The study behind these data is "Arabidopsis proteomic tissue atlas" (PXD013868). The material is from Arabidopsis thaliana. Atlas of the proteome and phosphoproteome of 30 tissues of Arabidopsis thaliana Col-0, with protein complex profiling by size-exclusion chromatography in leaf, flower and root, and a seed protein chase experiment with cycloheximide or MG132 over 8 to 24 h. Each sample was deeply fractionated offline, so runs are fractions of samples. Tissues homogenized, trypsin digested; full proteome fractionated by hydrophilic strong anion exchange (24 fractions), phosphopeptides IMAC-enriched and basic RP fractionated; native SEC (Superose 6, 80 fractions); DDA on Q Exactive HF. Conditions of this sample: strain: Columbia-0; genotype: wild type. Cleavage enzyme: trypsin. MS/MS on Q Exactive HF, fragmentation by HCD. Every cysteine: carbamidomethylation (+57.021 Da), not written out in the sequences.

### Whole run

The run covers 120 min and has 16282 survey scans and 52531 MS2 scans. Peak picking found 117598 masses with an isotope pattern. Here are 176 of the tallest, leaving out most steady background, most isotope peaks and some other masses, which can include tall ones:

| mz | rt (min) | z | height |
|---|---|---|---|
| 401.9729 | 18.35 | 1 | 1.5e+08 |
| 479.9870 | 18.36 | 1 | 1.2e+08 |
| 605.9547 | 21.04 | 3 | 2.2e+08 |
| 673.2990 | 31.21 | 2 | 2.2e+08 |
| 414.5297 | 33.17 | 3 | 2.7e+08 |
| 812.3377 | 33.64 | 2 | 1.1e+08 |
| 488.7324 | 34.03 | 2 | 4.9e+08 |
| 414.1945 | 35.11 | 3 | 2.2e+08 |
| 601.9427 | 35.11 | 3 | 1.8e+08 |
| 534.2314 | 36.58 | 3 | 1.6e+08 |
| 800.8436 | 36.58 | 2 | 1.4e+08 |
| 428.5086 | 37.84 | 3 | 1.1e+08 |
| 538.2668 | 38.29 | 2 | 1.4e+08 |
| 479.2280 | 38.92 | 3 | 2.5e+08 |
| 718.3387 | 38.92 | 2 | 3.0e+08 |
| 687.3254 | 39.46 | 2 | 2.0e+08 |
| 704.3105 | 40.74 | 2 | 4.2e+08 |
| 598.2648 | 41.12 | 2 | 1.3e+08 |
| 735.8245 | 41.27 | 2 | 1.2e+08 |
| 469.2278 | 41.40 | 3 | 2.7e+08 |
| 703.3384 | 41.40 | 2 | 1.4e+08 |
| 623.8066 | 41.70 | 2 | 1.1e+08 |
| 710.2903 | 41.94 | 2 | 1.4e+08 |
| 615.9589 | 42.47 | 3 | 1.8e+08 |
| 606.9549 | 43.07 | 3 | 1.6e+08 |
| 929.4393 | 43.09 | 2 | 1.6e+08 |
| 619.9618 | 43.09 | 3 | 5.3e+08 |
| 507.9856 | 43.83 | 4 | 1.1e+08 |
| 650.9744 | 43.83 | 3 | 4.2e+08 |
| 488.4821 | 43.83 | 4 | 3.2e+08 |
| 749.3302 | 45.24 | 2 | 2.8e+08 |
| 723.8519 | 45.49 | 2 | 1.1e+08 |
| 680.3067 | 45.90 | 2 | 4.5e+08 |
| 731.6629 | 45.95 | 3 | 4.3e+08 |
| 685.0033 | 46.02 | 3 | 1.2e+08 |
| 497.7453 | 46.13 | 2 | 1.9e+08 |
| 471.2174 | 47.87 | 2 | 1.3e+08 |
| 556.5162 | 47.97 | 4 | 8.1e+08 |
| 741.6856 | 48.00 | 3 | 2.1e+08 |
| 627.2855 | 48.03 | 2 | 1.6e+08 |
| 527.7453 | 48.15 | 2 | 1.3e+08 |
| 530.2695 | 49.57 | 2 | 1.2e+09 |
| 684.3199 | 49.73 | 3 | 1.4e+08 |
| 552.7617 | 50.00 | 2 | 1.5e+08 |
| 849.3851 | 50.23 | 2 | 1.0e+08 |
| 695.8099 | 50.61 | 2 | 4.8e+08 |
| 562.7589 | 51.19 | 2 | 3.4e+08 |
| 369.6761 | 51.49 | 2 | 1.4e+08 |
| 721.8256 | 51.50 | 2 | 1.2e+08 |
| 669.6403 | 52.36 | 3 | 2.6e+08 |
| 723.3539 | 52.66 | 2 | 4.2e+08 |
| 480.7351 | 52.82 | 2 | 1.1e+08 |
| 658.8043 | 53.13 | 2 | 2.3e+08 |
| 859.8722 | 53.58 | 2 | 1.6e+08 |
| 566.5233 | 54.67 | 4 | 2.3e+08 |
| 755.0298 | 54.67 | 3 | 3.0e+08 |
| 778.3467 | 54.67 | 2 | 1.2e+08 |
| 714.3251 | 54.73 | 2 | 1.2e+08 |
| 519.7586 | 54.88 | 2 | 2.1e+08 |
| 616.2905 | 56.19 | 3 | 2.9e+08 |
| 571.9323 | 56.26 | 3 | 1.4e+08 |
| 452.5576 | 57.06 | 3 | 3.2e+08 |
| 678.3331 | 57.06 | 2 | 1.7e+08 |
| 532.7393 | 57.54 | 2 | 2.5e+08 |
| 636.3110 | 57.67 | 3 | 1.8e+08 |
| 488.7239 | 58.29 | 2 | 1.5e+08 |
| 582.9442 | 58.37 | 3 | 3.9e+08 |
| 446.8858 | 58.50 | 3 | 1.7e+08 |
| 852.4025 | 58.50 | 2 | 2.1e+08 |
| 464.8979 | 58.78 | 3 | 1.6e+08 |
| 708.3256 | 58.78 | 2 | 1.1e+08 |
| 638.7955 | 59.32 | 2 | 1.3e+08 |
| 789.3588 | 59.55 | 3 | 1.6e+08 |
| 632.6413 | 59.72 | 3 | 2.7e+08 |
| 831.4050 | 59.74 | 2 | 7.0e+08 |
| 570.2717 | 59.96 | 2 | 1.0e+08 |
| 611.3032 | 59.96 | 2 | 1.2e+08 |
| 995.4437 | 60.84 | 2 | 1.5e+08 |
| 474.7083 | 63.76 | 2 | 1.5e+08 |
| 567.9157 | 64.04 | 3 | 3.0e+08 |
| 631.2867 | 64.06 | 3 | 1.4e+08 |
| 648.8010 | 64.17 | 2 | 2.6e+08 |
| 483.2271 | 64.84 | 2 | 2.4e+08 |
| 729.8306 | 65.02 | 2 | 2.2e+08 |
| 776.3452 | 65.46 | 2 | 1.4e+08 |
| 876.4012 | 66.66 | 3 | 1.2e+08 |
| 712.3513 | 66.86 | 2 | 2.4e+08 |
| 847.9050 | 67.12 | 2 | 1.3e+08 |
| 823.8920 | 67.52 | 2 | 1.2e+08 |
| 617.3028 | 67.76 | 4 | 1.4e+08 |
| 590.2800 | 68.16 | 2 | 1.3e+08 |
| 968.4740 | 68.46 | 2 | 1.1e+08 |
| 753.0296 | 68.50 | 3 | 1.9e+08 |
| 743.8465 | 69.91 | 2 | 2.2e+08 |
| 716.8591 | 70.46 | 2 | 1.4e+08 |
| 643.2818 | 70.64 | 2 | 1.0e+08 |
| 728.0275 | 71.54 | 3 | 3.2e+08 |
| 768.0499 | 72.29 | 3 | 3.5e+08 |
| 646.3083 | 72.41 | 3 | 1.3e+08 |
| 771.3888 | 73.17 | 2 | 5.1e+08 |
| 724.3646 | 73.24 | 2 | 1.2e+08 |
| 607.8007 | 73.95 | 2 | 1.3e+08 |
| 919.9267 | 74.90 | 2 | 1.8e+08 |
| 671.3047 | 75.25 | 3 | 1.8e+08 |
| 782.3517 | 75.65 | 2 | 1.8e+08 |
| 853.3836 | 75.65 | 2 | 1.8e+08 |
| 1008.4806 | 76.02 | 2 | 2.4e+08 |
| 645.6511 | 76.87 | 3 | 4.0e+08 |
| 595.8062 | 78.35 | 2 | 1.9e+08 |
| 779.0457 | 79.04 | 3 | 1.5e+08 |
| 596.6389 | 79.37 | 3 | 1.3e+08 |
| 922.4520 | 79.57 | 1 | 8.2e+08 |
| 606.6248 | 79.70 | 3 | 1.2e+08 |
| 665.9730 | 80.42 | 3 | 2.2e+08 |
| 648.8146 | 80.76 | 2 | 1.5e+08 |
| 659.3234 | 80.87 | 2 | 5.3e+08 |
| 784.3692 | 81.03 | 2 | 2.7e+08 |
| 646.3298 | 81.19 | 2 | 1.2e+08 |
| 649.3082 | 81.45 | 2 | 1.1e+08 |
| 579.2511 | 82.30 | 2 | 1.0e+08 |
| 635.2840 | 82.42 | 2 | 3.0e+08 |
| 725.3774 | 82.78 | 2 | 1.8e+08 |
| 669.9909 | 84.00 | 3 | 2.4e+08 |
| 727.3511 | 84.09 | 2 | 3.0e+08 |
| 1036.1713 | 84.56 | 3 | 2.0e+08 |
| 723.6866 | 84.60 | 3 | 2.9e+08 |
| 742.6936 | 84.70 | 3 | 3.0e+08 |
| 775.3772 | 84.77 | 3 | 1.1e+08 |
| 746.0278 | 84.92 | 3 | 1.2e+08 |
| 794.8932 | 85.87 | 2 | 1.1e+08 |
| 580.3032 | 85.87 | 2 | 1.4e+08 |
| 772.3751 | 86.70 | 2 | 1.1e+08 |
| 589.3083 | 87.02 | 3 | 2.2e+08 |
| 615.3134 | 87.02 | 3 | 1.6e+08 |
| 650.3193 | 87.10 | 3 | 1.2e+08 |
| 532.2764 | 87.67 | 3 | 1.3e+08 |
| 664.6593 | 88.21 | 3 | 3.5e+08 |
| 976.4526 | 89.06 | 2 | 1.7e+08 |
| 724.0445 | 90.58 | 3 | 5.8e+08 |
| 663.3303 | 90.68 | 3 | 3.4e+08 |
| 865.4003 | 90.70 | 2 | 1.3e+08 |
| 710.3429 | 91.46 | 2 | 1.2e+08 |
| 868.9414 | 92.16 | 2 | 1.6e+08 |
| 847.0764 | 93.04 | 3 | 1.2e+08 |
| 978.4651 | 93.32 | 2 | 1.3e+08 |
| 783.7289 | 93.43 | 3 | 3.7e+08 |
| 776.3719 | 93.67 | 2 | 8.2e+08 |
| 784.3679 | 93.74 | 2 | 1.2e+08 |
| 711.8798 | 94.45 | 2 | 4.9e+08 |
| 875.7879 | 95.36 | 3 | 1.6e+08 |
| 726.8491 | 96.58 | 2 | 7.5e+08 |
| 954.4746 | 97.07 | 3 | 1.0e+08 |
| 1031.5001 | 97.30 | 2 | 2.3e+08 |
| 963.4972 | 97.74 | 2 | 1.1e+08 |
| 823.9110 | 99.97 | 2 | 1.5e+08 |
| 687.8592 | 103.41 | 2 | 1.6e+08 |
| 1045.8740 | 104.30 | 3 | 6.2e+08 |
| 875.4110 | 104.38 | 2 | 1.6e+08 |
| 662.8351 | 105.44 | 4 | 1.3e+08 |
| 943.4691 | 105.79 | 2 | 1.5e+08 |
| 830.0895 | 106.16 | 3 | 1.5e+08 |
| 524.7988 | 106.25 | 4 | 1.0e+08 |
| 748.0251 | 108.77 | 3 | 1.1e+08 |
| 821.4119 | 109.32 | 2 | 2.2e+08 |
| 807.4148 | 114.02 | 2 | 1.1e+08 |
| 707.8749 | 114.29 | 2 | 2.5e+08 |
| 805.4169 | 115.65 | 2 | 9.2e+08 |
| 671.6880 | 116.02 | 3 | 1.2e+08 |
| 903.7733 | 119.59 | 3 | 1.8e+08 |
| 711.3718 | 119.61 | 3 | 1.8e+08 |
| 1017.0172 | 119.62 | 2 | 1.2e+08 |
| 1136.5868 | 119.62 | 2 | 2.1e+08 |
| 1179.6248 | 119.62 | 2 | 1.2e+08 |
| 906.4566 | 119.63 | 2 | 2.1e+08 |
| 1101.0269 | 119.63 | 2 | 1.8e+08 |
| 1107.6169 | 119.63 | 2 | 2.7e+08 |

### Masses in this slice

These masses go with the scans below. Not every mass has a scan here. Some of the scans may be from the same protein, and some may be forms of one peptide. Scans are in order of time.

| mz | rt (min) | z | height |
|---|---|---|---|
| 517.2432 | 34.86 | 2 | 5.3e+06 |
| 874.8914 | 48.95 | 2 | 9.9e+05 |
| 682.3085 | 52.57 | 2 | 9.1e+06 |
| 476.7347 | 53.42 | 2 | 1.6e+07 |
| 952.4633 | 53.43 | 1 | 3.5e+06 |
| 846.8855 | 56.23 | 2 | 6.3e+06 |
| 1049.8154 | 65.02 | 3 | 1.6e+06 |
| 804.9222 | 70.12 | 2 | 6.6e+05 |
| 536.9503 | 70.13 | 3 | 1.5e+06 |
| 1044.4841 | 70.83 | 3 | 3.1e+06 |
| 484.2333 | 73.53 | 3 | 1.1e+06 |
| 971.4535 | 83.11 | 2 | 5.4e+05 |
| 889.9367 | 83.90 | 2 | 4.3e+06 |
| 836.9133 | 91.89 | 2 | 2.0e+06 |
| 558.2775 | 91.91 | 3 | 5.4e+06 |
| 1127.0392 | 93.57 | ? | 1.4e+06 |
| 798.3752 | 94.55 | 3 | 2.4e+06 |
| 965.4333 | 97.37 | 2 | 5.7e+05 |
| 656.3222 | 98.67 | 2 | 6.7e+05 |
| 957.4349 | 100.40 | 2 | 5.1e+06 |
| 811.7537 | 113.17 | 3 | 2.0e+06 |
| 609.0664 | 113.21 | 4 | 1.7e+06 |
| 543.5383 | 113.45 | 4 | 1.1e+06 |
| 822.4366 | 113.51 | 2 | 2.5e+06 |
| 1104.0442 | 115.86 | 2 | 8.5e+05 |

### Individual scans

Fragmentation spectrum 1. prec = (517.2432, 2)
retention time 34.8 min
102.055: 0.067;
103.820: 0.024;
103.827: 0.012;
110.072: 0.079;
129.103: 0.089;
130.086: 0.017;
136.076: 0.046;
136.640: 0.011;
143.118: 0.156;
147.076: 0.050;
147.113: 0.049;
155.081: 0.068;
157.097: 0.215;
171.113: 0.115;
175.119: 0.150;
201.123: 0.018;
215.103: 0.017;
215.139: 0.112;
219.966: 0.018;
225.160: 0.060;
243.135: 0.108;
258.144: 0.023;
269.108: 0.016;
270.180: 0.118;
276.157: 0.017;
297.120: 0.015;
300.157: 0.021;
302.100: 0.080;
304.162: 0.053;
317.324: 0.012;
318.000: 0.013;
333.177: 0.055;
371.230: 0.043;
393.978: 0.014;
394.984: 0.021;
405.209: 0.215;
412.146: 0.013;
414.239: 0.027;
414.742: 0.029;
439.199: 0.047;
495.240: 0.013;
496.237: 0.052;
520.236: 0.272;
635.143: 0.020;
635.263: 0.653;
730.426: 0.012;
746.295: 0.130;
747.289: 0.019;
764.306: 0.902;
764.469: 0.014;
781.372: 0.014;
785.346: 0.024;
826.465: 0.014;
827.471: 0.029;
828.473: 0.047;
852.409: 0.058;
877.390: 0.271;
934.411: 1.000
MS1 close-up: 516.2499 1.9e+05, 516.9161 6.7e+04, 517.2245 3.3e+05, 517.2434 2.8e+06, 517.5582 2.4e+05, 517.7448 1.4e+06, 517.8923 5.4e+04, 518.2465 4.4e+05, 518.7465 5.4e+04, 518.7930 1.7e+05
Best candidate: VGLEDDTER
Est. probability: 99%
Assignments:
imm E	102.055
a2+	129.103
int(GL-CO)	143.118
b2+	157.097
int(GL)	171.113
y1+	175.119
int(LE-CO)	215.139
int(LE)	243.135
b3+	270.180
int(GLE)	300.157
y2+	304.162
y3+	405.209
y7++	439.199
b5-H2O+	496.237
y4+	520.236
y5+	635.263
y6-H2O+	746.295
y6+	764.306
y7+	877.390
y8+	934.411

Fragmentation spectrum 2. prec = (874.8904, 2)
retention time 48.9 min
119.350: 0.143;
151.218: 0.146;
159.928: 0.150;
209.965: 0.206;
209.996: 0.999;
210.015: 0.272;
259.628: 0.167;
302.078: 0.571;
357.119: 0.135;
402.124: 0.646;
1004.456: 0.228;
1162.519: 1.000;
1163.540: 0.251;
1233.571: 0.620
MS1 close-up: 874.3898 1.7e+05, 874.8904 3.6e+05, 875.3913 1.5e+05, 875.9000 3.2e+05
Best candidate: NGDDIASANTGEVDVDR picked at isotope +1
Est. probability: 45%
Alternative assignments: NGDDLASANTGEVDVDR picked at isotope +1 (45%)
Assignments (top candidate):
b4+	402.124
y9+	1004.456
y11+	1162.519
y12+	1233.571

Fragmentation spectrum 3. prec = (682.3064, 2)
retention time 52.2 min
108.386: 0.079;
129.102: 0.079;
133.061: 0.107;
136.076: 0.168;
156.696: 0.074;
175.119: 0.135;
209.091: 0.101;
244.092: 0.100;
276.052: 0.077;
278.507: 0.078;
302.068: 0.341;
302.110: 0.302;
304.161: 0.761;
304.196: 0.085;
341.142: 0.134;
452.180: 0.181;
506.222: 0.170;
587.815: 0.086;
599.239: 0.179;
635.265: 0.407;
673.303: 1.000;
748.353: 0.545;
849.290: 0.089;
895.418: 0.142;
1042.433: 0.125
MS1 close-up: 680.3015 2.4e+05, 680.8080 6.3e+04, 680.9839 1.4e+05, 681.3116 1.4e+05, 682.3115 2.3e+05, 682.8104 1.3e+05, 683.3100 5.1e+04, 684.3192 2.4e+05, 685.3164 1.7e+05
Best candidate: QPDQFLESDER
Est. probability: 90%
Assignments:
y1+	175.119
b2-NH3+	209.091
int(DQ)	244.092
y2+	304.161
b3+	341.142
b4-NH3+	452.180
y4+	506.222
b5-NH3+	599.239
y5+	635.265
parent-H2O++	673.303
y6+	748.353
y7+	895.418
b9-H2O+	1042.433

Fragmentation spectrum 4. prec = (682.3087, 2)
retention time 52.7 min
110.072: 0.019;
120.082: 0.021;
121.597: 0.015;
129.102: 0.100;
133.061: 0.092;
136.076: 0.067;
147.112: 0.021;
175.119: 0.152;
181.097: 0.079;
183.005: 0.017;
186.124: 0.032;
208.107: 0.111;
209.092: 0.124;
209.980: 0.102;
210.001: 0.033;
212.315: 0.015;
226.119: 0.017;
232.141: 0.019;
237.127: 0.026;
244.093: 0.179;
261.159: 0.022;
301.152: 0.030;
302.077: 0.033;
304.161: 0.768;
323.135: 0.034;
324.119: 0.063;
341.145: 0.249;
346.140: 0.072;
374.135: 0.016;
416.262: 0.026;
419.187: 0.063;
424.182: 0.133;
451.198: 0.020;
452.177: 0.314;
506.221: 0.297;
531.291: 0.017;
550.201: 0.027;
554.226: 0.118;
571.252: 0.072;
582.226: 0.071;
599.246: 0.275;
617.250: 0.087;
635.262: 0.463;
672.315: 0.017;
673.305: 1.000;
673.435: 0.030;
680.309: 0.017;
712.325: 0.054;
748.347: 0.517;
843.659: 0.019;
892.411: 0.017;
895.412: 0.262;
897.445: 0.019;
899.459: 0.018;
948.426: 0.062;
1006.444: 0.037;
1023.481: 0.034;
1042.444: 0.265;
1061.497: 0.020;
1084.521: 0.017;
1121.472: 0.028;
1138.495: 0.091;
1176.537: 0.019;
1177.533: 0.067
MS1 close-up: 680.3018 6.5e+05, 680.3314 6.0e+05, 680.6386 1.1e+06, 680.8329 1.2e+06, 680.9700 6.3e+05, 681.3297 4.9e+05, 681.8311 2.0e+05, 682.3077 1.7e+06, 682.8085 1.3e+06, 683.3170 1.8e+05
Same precursor as scan 3. Recurring here: scan 3's b3+, y1+, y2+, y4+, y5+, y6+ and y7+.
Best candidate: QPDQFLESDER
Est. probability: 99%
Assignments:
imm F	120.082
y1+	175.119
b2-H2O+	208.107
b2-NH3+	209.092
b2+	226.119
int(DQ)	244.093
int(FL)	261.159
y2+	304.161
b3-H2O+	323.135
b3-NH3+	324.119
b3+	341.145
y3+	419.187
b4-NH3+	452.177
y4+	506.221
b5-NH3+	599.246
y5-H2O+	617.250
y5+	635.262
parent-H2O++	673.305
b6-NH3+	712.325
y6+	748.347
y7+	895.412
y8-NH3+	1006.444
y8+	1023.481
b9-H2O+	1042.444
y9-NH3+	1121.472
y9+	1138.495

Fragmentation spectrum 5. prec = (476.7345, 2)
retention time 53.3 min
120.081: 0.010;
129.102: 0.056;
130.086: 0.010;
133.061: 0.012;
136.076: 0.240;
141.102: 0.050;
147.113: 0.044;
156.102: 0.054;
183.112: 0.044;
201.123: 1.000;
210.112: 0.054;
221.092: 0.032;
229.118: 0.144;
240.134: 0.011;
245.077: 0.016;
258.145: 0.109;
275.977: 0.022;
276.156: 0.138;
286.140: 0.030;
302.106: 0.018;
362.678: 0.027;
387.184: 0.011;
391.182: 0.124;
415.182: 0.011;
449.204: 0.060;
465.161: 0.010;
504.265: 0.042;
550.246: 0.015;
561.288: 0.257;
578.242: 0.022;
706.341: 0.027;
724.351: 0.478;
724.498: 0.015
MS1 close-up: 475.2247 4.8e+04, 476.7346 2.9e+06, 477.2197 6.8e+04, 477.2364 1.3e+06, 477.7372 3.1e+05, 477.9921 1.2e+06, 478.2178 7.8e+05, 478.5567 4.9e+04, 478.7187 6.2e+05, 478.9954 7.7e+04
Best candidate: DIYGIDEK
Est. probability: 99%
Assignments:
y1-H2O+	129.102
y1-NH3+	130.086
imm Y	136.076
y1+	147.113
a2+	201.123
int(YG)	221.092
b2+	229.118
int(DE)	245.077
y2-H2O+	258.145
y2+	276.156
int(GID)	286.140
y6++	362.678
y3+	391.182
int(GIDE)	415.182
b4+	449.204
y4+	504.265
y5+	561.288
y6-H2O+	706.341
y6+	724.351

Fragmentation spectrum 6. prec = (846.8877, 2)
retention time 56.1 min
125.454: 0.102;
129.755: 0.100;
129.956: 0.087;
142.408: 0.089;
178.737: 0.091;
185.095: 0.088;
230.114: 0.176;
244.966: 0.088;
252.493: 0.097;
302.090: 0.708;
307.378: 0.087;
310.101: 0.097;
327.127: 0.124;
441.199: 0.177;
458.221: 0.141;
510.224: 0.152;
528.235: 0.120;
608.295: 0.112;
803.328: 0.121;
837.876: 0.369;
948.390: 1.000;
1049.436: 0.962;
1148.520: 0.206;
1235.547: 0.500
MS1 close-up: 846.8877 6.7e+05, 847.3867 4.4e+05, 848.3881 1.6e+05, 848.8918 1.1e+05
Best candidate: QTDLSVTPADEEEMK
Est. probability: 90%
Assignments:
b2+	230.114
b3-H2O+	327.127
b4-NH3+	441.199
b4+	458.221
b5-NH3+	528.235
parent-H2O++	837.876
y8+	948.390
y9+	1049.436
y10+	1148.520
y11+	1235.547

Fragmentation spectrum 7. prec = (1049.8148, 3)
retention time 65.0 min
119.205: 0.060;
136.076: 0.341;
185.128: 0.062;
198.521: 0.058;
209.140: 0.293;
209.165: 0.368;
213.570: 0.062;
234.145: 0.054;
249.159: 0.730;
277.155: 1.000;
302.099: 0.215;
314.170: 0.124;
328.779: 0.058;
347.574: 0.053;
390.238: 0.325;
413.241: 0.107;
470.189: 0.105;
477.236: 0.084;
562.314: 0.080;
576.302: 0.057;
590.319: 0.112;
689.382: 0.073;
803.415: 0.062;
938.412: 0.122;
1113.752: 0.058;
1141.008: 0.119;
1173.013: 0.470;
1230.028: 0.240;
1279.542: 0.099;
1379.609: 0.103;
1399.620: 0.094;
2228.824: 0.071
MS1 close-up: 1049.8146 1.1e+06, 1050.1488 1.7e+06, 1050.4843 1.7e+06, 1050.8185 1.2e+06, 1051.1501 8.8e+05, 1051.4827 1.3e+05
Best candidate: LYIAEVNPDQEPTYDGM(ox)SNTESTDKVSK
Est. probability: 90%
Assignments:
imm Y	136.076
int(IA)	185.128
y2+	234.145
a2+	249.159
b2+	277.155
int(IAE)	314.170
b3+	390.238
int(IAEV)	413.241
int(PDQE)	470.189
int(YIAE)	477.236
b5+	590.319
b6+	689.382
b7+	803.415
y17++	938.412
y21-CH4SO++	1141.008
y21++	1173.013
y22++	1230.028
y23++	1279.542
y25++	1379.609
y13+	1399.620

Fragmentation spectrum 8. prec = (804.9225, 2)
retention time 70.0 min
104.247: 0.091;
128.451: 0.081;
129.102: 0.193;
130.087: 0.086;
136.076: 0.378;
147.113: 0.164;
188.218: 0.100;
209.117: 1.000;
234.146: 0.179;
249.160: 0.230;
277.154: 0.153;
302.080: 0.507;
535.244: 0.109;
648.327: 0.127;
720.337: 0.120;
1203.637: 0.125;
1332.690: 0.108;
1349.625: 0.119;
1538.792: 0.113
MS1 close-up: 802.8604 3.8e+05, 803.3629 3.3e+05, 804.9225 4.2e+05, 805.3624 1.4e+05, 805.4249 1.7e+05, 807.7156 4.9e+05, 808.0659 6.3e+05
Best candidate: LYEELLKEDEISK
Est. probability: 99%
Assignments:
y1-H2O+	129.102
y1-NH3+	130.087
imm Y	136.076
y1+	147.113
y2+	234.146
a2+	249.160
b2+	277.154
b4+	535.244
b5+	648.327
y6+	720.337
y10+	1203.637
y11+	1332.690

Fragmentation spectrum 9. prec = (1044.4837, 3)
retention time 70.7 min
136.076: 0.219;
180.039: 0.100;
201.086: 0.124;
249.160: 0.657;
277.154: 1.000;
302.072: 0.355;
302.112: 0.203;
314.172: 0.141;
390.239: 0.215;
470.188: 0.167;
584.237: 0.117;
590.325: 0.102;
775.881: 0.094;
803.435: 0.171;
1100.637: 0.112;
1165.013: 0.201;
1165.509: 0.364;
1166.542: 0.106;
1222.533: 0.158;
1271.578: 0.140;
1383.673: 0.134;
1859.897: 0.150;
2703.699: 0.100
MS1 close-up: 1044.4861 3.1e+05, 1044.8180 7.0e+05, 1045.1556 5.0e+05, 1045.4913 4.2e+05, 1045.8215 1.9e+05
Compared with scan 7, this peptide measures about 15.99 Da lighter. The peaks in common include that scan's b2+, b3+ and b5+. Shifted by that mass, divided by the ion's charge: that scan's y21++ to 1165.013.
Best candidate: LYIAEVNPDQEPTYDGMSNTESTDKVSK
Est. probability: 60%
Assignments:
imm Y	136.076
int(AE)	201.086
a2+	249.160
b2+	277.154
int(IAE)	314.172
b3+	390.239
int(PDQE)	470.188
b5+	590.325
b7+	803.435
y21++	1165.013
y21++ M+1	1165.509
y23++	1271.578

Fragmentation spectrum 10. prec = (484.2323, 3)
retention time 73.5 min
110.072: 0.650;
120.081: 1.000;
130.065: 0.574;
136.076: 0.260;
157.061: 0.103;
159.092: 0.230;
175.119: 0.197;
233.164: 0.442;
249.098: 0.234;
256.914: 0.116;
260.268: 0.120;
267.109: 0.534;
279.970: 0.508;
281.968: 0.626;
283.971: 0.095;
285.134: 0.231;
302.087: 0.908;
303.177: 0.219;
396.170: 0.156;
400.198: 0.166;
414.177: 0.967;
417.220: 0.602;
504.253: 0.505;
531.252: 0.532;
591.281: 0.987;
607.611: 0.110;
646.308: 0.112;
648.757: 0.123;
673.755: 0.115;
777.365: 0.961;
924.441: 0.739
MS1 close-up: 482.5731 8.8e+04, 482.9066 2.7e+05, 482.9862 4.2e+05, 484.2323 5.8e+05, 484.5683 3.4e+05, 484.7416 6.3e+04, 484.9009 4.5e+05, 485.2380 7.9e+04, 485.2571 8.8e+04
Best candidate: LFEHFWSSNGAR
Est. probability: 99%
Assignments:
imm H	110.072
imm F	120.081
imm W	159.092
y1+	175.119
a2+	233.164
int(EH-H2O)	249.098
int(EH)	267.109
int(HF)	285.134
y3+	303.177
y4-NH3+	400.198
int(FEH)	414.177
y4+	417.220
y5+	504.253
y9++	531.252
y6+	591.281
y7+	777.365
y8+	924.441

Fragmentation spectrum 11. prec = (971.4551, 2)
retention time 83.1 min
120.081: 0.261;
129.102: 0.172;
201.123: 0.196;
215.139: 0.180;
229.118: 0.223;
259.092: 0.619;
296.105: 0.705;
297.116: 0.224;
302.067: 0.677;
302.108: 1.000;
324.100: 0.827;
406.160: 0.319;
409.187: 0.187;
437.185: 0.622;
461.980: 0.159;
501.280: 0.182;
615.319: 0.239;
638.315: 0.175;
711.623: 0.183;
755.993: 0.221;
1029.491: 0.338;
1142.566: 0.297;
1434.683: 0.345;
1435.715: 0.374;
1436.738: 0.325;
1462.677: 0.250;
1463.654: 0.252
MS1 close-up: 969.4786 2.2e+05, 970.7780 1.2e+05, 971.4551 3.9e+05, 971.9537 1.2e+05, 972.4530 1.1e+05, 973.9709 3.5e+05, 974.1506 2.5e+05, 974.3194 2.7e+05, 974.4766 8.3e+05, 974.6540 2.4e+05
Best candidate: CYIAYEIDIADNPSAAR
Est. probability: 90%
Assignments:
a2+	296.105
b2+	324.100
a3+	409.187
b3+	437.185
y5+	501.280
y6+	615.319
y10+	1029.491
y13+	1434.683

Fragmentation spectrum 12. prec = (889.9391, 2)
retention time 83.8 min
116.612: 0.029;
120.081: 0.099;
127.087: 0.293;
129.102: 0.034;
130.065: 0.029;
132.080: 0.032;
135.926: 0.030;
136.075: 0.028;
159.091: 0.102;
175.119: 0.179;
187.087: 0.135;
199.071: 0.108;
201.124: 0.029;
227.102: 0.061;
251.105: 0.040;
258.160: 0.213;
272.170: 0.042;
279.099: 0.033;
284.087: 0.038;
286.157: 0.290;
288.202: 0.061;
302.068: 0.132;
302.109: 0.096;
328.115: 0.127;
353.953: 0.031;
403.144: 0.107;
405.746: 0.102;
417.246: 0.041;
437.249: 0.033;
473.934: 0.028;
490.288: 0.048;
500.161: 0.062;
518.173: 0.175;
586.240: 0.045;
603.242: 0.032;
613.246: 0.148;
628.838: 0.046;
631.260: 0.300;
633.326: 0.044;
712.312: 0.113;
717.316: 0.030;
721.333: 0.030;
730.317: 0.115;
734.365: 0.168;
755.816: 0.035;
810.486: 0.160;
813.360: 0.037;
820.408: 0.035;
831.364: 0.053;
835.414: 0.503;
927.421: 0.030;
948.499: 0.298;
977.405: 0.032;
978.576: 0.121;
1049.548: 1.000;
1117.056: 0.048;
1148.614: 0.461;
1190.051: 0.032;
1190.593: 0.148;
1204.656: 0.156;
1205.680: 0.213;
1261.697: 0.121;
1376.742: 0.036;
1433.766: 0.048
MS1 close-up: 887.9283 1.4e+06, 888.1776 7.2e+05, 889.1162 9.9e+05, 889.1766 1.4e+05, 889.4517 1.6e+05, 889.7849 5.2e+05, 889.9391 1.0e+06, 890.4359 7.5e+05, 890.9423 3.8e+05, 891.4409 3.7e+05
Best candidate: DTEGDLVTITTTDELR
Est. probability: 99%
Assignments:
y1+	175.119
b2-H2O+	199.071
int(VT)	201.124
y2+	288.202
b3-H2O+	328.115
b4+	403.144
y3+	417.246
b5-H2O+	500.161
b5+	518.173
b6-H2O+	613.246
b6+	631.260
y5+	633.326
b7-H2O+	712.312
b7+	730.317
y6+	734.365
b8-H2O+	813.360
b8+	831.364
y7+	835.414
y8+	948.499
y9+	1049.548
y10+	1148.614
y11+	1261.697
y12+	1376.742
y13+	1433.766

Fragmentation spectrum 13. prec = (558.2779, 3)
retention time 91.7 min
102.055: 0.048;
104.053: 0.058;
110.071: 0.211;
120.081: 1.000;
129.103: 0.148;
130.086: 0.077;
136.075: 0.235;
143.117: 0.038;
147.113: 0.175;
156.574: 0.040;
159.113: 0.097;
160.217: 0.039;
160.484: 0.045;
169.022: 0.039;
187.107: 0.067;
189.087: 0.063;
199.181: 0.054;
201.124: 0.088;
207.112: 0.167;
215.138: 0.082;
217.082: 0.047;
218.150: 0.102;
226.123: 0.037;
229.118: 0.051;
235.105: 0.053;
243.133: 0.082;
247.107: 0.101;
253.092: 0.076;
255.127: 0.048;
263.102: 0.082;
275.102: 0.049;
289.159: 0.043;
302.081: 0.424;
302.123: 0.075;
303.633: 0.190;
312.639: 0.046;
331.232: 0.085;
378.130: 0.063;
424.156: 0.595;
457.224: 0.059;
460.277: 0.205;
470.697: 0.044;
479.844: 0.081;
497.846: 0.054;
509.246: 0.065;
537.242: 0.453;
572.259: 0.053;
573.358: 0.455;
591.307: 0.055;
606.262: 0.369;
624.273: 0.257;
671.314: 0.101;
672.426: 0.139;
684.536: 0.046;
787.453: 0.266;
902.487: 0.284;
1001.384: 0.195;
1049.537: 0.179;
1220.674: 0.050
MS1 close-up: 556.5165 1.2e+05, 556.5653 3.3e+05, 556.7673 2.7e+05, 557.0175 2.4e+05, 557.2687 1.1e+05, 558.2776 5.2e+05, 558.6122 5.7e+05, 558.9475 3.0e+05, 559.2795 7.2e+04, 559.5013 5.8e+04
Best candidate: HN(deam)GNISFDDVIEIAK
Est. probability: 98%
Assignments:
imm E	102.055
imm H	110.071
imm F	120.081
y1-H2O+	129.103
y1-NH3+	130.086
y1+	147.113
y2-NH3+	201.124
int(SF-CO)	207.112
int(IE-CO)	215.138
y2+	218.150
int(SF)	235.105
int(IE)	243.133
b2+	253.092
int(FD)	263.102
b6-H2O++	303.633
b6++	312.639
y3+	331.232
int(FDD)	378.130
b4+	424.156
int(DVIE)	457.224
y4+	460.277
a5+	509.246
b5+	537.242
y5+	573.358
b6-H2O+	606.262
b6+	624.273
y6+	672.426
y7+	787.453
y8+	902.487
b9+	1001.384
y9+	1049.537

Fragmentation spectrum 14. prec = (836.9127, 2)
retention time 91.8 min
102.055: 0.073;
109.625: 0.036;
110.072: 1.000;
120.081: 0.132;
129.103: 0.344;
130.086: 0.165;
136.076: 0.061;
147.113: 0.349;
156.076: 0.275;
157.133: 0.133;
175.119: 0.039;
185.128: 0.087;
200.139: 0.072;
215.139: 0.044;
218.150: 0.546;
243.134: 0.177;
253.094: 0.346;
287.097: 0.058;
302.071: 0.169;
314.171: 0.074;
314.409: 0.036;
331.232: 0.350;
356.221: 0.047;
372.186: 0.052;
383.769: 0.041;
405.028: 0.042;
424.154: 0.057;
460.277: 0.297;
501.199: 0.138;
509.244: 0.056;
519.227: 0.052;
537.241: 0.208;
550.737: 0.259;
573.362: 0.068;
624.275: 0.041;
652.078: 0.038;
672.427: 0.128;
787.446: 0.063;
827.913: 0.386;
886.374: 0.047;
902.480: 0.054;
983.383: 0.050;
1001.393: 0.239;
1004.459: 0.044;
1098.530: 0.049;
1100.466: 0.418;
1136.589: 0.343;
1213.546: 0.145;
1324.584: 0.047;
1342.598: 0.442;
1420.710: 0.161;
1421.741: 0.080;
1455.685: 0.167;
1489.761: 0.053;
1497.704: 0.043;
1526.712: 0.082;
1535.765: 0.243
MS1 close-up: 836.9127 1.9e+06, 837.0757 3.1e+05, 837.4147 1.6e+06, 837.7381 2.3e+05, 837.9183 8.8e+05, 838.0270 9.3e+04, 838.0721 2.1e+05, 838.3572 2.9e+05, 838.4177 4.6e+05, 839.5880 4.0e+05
The same neutral mass as scan 13, in a different charge state and at about the same time. The peaks in common include scan 13's y1+, y2+, y3+, y4+, y5+, y6+, y7+ and y8+.
Best candidate: HN(deam)GNISFDDVIEIAK
Est. probability: 99%
Assignments:
imm E	102.055
imm H	110.072
imm F	120.081
y1-H2O+	129.103
y1-NH3+	130.086
y1+	147.113
int(IA-CO)	157.133
int(IA)	185.128
y2-H2O+	200.139
int(IE-CO)	215.139
y2+	218.150
int(IE)	243.134
b2+	253.094
int(N(deam)GN)	287.097
int(EIA)	314.171
y3+	331.232
int(IEI)	356.221
int(GNIS)	372.186
b4+	424.154
y4+	460.277
b9++	501.199
a5+	509.244
b5-H2O+	519.227
b5+	537.241
b10++	550.737
y5+	573.362
b6+	624.275
y6+	672.427
y7+	787.446
parent-H2O++	827.913
b8+	886.374
y8+	902.480
b9-H2O+	983.383
b9+	1001.393
b10+	1100.466
y10+	1136.589
b11+	1213.546
b12-H2O+	1324.584
b12+	1342.598
y13+	1420.710
b13+	1455.685
b14+	1526.712
y14+	1535.765

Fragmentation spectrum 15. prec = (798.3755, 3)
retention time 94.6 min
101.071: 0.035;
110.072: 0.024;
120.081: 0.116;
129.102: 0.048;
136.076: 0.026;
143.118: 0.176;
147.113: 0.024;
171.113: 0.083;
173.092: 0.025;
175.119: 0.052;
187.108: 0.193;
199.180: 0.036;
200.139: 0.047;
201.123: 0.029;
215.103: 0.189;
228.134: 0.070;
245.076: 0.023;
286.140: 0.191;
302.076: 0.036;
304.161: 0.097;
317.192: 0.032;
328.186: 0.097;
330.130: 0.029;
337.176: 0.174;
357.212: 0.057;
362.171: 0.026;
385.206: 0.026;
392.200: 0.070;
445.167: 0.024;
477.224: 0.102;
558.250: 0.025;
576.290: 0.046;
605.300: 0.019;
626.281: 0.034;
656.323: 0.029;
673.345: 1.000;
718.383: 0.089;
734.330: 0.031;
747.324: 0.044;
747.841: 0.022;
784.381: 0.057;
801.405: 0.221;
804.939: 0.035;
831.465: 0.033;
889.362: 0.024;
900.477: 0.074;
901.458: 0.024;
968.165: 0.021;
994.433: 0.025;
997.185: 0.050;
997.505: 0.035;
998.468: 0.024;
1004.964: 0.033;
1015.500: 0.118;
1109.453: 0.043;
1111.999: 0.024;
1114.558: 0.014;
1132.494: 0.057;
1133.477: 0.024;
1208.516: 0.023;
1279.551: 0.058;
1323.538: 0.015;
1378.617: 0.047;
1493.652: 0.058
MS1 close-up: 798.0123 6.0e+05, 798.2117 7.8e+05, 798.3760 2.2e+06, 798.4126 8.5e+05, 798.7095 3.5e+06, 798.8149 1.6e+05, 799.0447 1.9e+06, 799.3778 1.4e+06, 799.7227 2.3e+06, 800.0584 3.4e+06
Best candidate: GIDVDEMEKDFVDVQPVCAAR
Est. probability: 99%
Assignments:
imm Q	101.071
imm F	120.081
a2+	143.118
b2+	171.113
y1+	175.119
int(DV-CO)	187.108
int(VQ-CO)	200.139
int(DV)	215.103
int(VQ)	228.134
int(DE)	245.076
b3+	286.140
y3+	317.192
int(IDV)	328.186
int(DVD)	330.130
y6++	337.176
a4+	357.212
int(DFV)	362.171
b4+	385.206
y4+	477.224
y5+	576.290
y6-NH3+	656.323
y6+	673.345
b13++	747.324
y7-NH3+	784.381
y7+	801.405
b8+	889.362
y8+	900.477
y9-NH3+	998.468
y17++	1004.964
y9+	1015.500
y19++	1111.999
y10+	1114.558
b10+	1132.494
b11+	1279.551
b12+	1378.617
b13+	1493.652

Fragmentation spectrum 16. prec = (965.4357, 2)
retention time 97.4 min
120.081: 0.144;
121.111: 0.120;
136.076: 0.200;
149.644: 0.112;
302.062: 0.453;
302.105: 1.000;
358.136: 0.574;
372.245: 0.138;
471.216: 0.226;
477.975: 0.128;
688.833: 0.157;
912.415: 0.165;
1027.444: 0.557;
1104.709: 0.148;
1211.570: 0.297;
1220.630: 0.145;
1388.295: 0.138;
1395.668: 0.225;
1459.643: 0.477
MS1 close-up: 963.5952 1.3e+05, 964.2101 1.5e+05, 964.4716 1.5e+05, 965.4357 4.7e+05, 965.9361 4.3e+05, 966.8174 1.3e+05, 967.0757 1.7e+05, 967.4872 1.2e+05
Best candidate: DAGNITM(ox)AIDAYEECLK
Est. probability: 90%
Assignments:
imm Y	136.076
b4+	358.136
b5+	471.216
y7+	912.415
y8+	1027.444
y10+	1211.570
y12+	1459.643

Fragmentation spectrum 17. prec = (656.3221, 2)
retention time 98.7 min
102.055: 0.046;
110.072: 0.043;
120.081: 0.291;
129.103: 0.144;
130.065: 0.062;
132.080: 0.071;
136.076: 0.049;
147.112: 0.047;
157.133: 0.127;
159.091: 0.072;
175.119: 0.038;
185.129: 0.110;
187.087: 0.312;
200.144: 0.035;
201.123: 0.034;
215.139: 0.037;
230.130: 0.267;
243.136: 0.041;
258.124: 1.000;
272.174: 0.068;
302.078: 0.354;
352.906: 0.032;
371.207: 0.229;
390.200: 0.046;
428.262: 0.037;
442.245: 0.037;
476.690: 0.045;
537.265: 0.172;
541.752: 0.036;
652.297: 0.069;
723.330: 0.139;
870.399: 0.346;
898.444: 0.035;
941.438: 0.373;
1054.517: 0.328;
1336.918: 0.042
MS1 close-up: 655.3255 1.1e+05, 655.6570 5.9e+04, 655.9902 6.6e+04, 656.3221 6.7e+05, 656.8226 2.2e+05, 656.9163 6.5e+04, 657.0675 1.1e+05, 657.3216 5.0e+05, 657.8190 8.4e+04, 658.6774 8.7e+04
Best candidate: AWLAFADFQDK
Est. probability: 99%
Assignments:
imm F	120.081
y1-H2O+	129.103
y1+	147.112
int(LA-CO)	157.133
imm W	159.091
int(LA)	185.129
a2+	230.130
b2+	258.124
b3+	371.207
y3+	390.200
b4+	442.245
y4+	537.265
y5+	652.297
y6+	723.330
y7+	870.399
y8+	941.438
y9+	1054.517

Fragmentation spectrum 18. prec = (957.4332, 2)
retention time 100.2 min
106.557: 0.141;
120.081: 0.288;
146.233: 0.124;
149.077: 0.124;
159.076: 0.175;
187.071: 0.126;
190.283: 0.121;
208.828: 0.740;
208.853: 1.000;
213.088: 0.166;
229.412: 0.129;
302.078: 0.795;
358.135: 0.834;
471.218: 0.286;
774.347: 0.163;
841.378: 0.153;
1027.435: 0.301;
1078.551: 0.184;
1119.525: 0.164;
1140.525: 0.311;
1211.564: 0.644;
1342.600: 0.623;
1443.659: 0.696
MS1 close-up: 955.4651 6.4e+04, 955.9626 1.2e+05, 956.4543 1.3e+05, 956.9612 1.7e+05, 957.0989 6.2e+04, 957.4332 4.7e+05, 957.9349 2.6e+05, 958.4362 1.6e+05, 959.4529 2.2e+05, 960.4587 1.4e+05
Relative to scan 16, this peptide measures about 16.00 Da lighter. Recurring here: that scan's b4+, b5+, y8+ and y10+. Moved by the same mass: scan 16's y12+ to 1443.659.
Best candidate: DAGNITMAIDAYEECLK
Est. probability: 99%
Assignments:
a2+	159.076
b2+	187.071
b4+	358.135
b5+	471.218
b8+	774.347
y6+	841.378
y8+	1027.435
y9+	1140.525
y10+	1211.564
y11+	1342.600
y12+	1443.659

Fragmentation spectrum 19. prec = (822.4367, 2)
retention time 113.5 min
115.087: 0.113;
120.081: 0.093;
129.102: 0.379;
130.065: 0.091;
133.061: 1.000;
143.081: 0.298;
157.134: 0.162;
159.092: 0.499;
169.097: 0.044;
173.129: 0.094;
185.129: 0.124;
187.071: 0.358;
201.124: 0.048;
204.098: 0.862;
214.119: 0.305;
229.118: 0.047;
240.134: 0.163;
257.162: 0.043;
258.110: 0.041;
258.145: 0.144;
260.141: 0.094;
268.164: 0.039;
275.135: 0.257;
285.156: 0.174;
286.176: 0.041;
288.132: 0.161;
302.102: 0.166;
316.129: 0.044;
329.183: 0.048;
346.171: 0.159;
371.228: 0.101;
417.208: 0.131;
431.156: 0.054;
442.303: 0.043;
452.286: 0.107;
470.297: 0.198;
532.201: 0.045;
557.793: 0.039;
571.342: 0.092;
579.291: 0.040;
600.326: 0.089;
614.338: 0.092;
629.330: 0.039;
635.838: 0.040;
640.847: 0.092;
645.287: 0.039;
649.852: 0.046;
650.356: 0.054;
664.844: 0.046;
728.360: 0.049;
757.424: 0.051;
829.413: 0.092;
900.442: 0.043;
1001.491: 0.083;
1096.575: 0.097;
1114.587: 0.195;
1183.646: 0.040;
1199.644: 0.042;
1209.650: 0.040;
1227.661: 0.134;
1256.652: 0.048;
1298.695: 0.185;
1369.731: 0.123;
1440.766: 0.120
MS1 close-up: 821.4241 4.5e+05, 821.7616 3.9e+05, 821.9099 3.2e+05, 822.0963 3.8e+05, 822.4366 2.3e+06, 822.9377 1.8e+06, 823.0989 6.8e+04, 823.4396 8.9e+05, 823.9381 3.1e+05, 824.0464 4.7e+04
Best candidate: EKLVTWEDLLAAAAN
Est. probability: 99%
Assignments:
int(AA-CO)	115.087
y1+	133.061
int(AA)	143.081
int(LA-CO)	157.134
imm W	159.092
int(VT-CO)	173.129
int(LA)	185.129
y2-NH3+	187.071
int(VT)	201.124
y2+	204.098
int(AAA)	214.119
int(DL)	229.118
b2-H2O+	240.134
y3-NH3+	258.110
b2+	258.145
int(TW-CO)	260.141
y3+	275.135
int(AAAA)	285.156
int(TW)	288.132
int(WE)	316.129
y4+	346.171
b3+	371.228
y5+	417.208
int(WED)	431.156
a4+	442.303
b4-H2O+	452.286
b4+	470.297
int(TWED)	532.201
b9++	557.793
b5+	571.342
b10++	614.338
b11-H2O++	640.847
b11++	649.852
b11++ M+1	650.356
b6+	757.424
b8+	1001.491
b9-H2O+	1096.575
b9+	1114.587
b10-H2O+	1209.650
b10+	1227.661
b11+	1298.695
b12+	1369.731
b13+	1440.766

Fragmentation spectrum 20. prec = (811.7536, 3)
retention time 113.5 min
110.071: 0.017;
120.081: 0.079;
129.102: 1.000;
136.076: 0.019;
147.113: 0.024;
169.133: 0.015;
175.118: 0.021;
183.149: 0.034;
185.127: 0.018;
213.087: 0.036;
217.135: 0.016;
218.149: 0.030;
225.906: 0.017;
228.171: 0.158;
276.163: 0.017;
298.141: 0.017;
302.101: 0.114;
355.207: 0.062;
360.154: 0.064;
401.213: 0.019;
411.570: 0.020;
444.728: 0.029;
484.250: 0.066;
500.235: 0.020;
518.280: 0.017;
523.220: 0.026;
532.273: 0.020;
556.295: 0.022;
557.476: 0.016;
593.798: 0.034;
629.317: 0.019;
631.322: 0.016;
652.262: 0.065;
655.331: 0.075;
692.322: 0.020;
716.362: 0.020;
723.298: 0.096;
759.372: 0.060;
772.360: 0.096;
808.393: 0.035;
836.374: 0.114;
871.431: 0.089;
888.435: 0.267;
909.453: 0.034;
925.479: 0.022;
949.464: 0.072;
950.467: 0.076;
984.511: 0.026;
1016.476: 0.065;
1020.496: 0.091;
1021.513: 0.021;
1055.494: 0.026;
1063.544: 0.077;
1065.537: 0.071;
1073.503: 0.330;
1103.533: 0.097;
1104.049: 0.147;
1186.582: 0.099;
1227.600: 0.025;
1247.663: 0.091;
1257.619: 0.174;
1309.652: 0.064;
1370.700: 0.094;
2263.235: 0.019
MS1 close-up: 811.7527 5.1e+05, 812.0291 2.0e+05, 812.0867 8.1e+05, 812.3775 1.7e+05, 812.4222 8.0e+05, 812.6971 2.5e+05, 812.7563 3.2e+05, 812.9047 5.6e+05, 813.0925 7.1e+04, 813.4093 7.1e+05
Best candidate: VKPDFYEALLALGQEQFEHAK
Est. probability: 99%
Assignments:
imm H	110.071
imm F	120.081
y1-H2O+	129.102
imm Y	136.076
y1+	147.113
int(AL)	185.127
int(PD)	213.087
y2+	218.149
b2+	228.171
y3+	355.207
int(PDF)	360.154
y4+	484.250
y8-NH3++	500.235
int(PDFY)	523.220
b9++	532.273
y10++	593.798
y11++	629.317
y5+	631.322
int(PDFYE)	652.262
int(PDFYEA)	723.298
y6+	759.372
y7+	888.435
b8+	950.467
y8+	1016.476
y9-H2O+	1055.494
b9+	1063.544
y9+	1073.503
y19++	1103.533
y10+	1186.582
b11+	1247.663
y11+	1257.619
y12+	1370.700

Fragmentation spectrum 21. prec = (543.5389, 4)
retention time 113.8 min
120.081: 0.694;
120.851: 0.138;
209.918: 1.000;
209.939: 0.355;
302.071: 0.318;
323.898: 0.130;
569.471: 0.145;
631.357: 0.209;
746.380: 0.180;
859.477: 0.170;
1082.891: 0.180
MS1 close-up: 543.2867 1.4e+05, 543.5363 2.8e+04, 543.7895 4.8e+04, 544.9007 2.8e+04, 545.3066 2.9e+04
Best candidate: FQISHNLSLDGVLDFLHSK picked at isotope +1
Est. probability: 60%
Assignments:
imm F	120.081
y5+	631.357
y6+	746.380
y7+	859.477

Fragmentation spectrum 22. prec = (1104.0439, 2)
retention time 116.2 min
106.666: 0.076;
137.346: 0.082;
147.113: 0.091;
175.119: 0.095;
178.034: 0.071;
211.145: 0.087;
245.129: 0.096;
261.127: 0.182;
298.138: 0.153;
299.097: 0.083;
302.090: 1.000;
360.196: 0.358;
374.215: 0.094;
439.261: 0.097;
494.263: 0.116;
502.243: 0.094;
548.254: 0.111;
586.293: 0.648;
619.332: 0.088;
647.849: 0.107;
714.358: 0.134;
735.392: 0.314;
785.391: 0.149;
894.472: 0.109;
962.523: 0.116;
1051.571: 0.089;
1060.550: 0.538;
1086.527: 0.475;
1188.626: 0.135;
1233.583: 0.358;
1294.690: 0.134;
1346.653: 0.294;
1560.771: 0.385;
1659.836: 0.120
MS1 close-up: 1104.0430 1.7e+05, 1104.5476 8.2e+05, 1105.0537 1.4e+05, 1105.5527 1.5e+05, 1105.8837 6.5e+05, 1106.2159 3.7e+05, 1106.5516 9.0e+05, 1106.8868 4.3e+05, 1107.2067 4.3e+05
Best candidate: M(ox)LVGMVDVIFSDVAQPDQAR
Est. probability: 98%
Assignments:
y1+	175.119
b2+	261.127
b3+	360.196
y3+	374.215
b5+	548.254
y5+	586.293
y6+	714.358
y7+	785.391
y10+	1086.527
y11+	1233.583
y12+	1346.653
y14+	1560.771
y15+	1659.836

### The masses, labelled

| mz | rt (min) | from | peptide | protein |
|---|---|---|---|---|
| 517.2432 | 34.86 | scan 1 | VGLEDDTER | SPY |
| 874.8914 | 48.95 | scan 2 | NGDDIASANTGEVDVDR picked at isotope +1 (I or L uncertain) | hypothetical protein (A0A7G2ENJ1) |
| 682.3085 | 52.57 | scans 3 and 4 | QPDQFLESDER | MFDR |
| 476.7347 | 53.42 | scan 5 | DIYGIDEK | SPY |
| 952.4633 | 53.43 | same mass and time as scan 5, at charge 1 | DIYGIDEK | SPY |
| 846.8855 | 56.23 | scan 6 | QTDLSVTPADEEEMK | MFDR |
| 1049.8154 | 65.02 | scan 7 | LYIAEVNPDQEPTYDGM(ox)SNTESTDKVSK | PHOX4 |
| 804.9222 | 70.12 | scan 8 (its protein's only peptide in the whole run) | LYEELLKEDEISK | ALKBH10B (rests on one peptide) |
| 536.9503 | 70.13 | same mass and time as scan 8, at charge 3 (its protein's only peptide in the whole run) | LYEELLKEDEISK | ALKBH10B (rests on one peptide) |
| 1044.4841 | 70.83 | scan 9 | LYIAEVNPDQEPTYDGMSNTESTDKVSK (uncertain) | PHOX4, if the peptide is right |
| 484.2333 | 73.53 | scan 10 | LFEHFWSSNGAR | hypothetical protein (A0A7G2ENJ1) |
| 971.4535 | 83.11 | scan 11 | CYIAYEIDIADNPSAAR | hypothetical protein (A0A7G2ENJ1) |
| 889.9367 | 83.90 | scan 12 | DTEGDLVTITTTDELR | PHOX4 |
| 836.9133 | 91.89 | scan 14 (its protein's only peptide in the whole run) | HN(deam)GNISFDDVIEIAK | RPL12C (rests on one peptide) |
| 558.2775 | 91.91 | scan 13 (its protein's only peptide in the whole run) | HN(deam)GNISFDDVIEIAK | RPL12C (rests on one peptide) |
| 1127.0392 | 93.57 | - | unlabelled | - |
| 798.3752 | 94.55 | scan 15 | GIDVDEMEKDFVDVQPVCAAR | PHOX4 |
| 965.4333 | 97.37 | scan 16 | DAGNITM(ox)AIDAYEECLK | SPY |
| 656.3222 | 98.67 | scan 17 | AWLAFADFQDK | hypothetical protein (A0A7G2ENJ1) |
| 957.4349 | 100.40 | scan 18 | DAGNITMAIDAYEECLK | SPY |
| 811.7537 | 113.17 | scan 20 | VKPDFYEALLALGQEQFEHAK | PHOX4 |
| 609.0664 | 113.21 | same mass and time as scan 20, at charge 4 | VKPDFYEALLALGQEQFEHAK | PHOX4 |
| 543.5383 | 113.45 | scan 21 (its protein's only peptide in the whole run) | FQISHNLSLDGVLDFLHSK picked at isotope +1 (uncertain) | PWP2, if the peptide is right (rests on one peptide) |
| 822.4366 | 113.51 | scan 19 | EKLVTWEDLLAAAAN | MFDR |
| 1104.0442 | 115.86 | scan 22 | M(ox)LVGMVDVIFSDVAQPDQAR | FIB2 (or a close relative) |

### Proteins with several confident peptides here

- Scans 1, 5, 16 and 18: 3 peptides of Probable UDP-N-acetylglucosamine--peptide N-acetylglucosaminyltransferase SPINDLY (SPY, Q96301). These scans cover residues 2-10, 409-425 and 544-551 of its 914 residues.
- Scans 2, 10, 11 and 17: 4 peptides of hypothetical protein (AT9943_LOCUS11326, A0A7G2ENJ1). These scans cover residues 294-304, 480-491, 539-555 and 1085-1101 of its 1160 residues.
- Scans 3, 4, 6 and 19: 3 peptides of NADPH:adrenodoxin oxidoreductase, mitochondrial (MFDR, Q8W3L1). These scans cover residues 241-255, 293-303 and 469-483 of its 483 residues.
- Scans 7, 12, 15 and 20: 4 peptides of Protein PHOX4 (PHOX4, F4JTI1). These scans cover residues 176-196, 362-377, 391-418 and 561-581 of its 782 residues. Scan 9 may belong here too.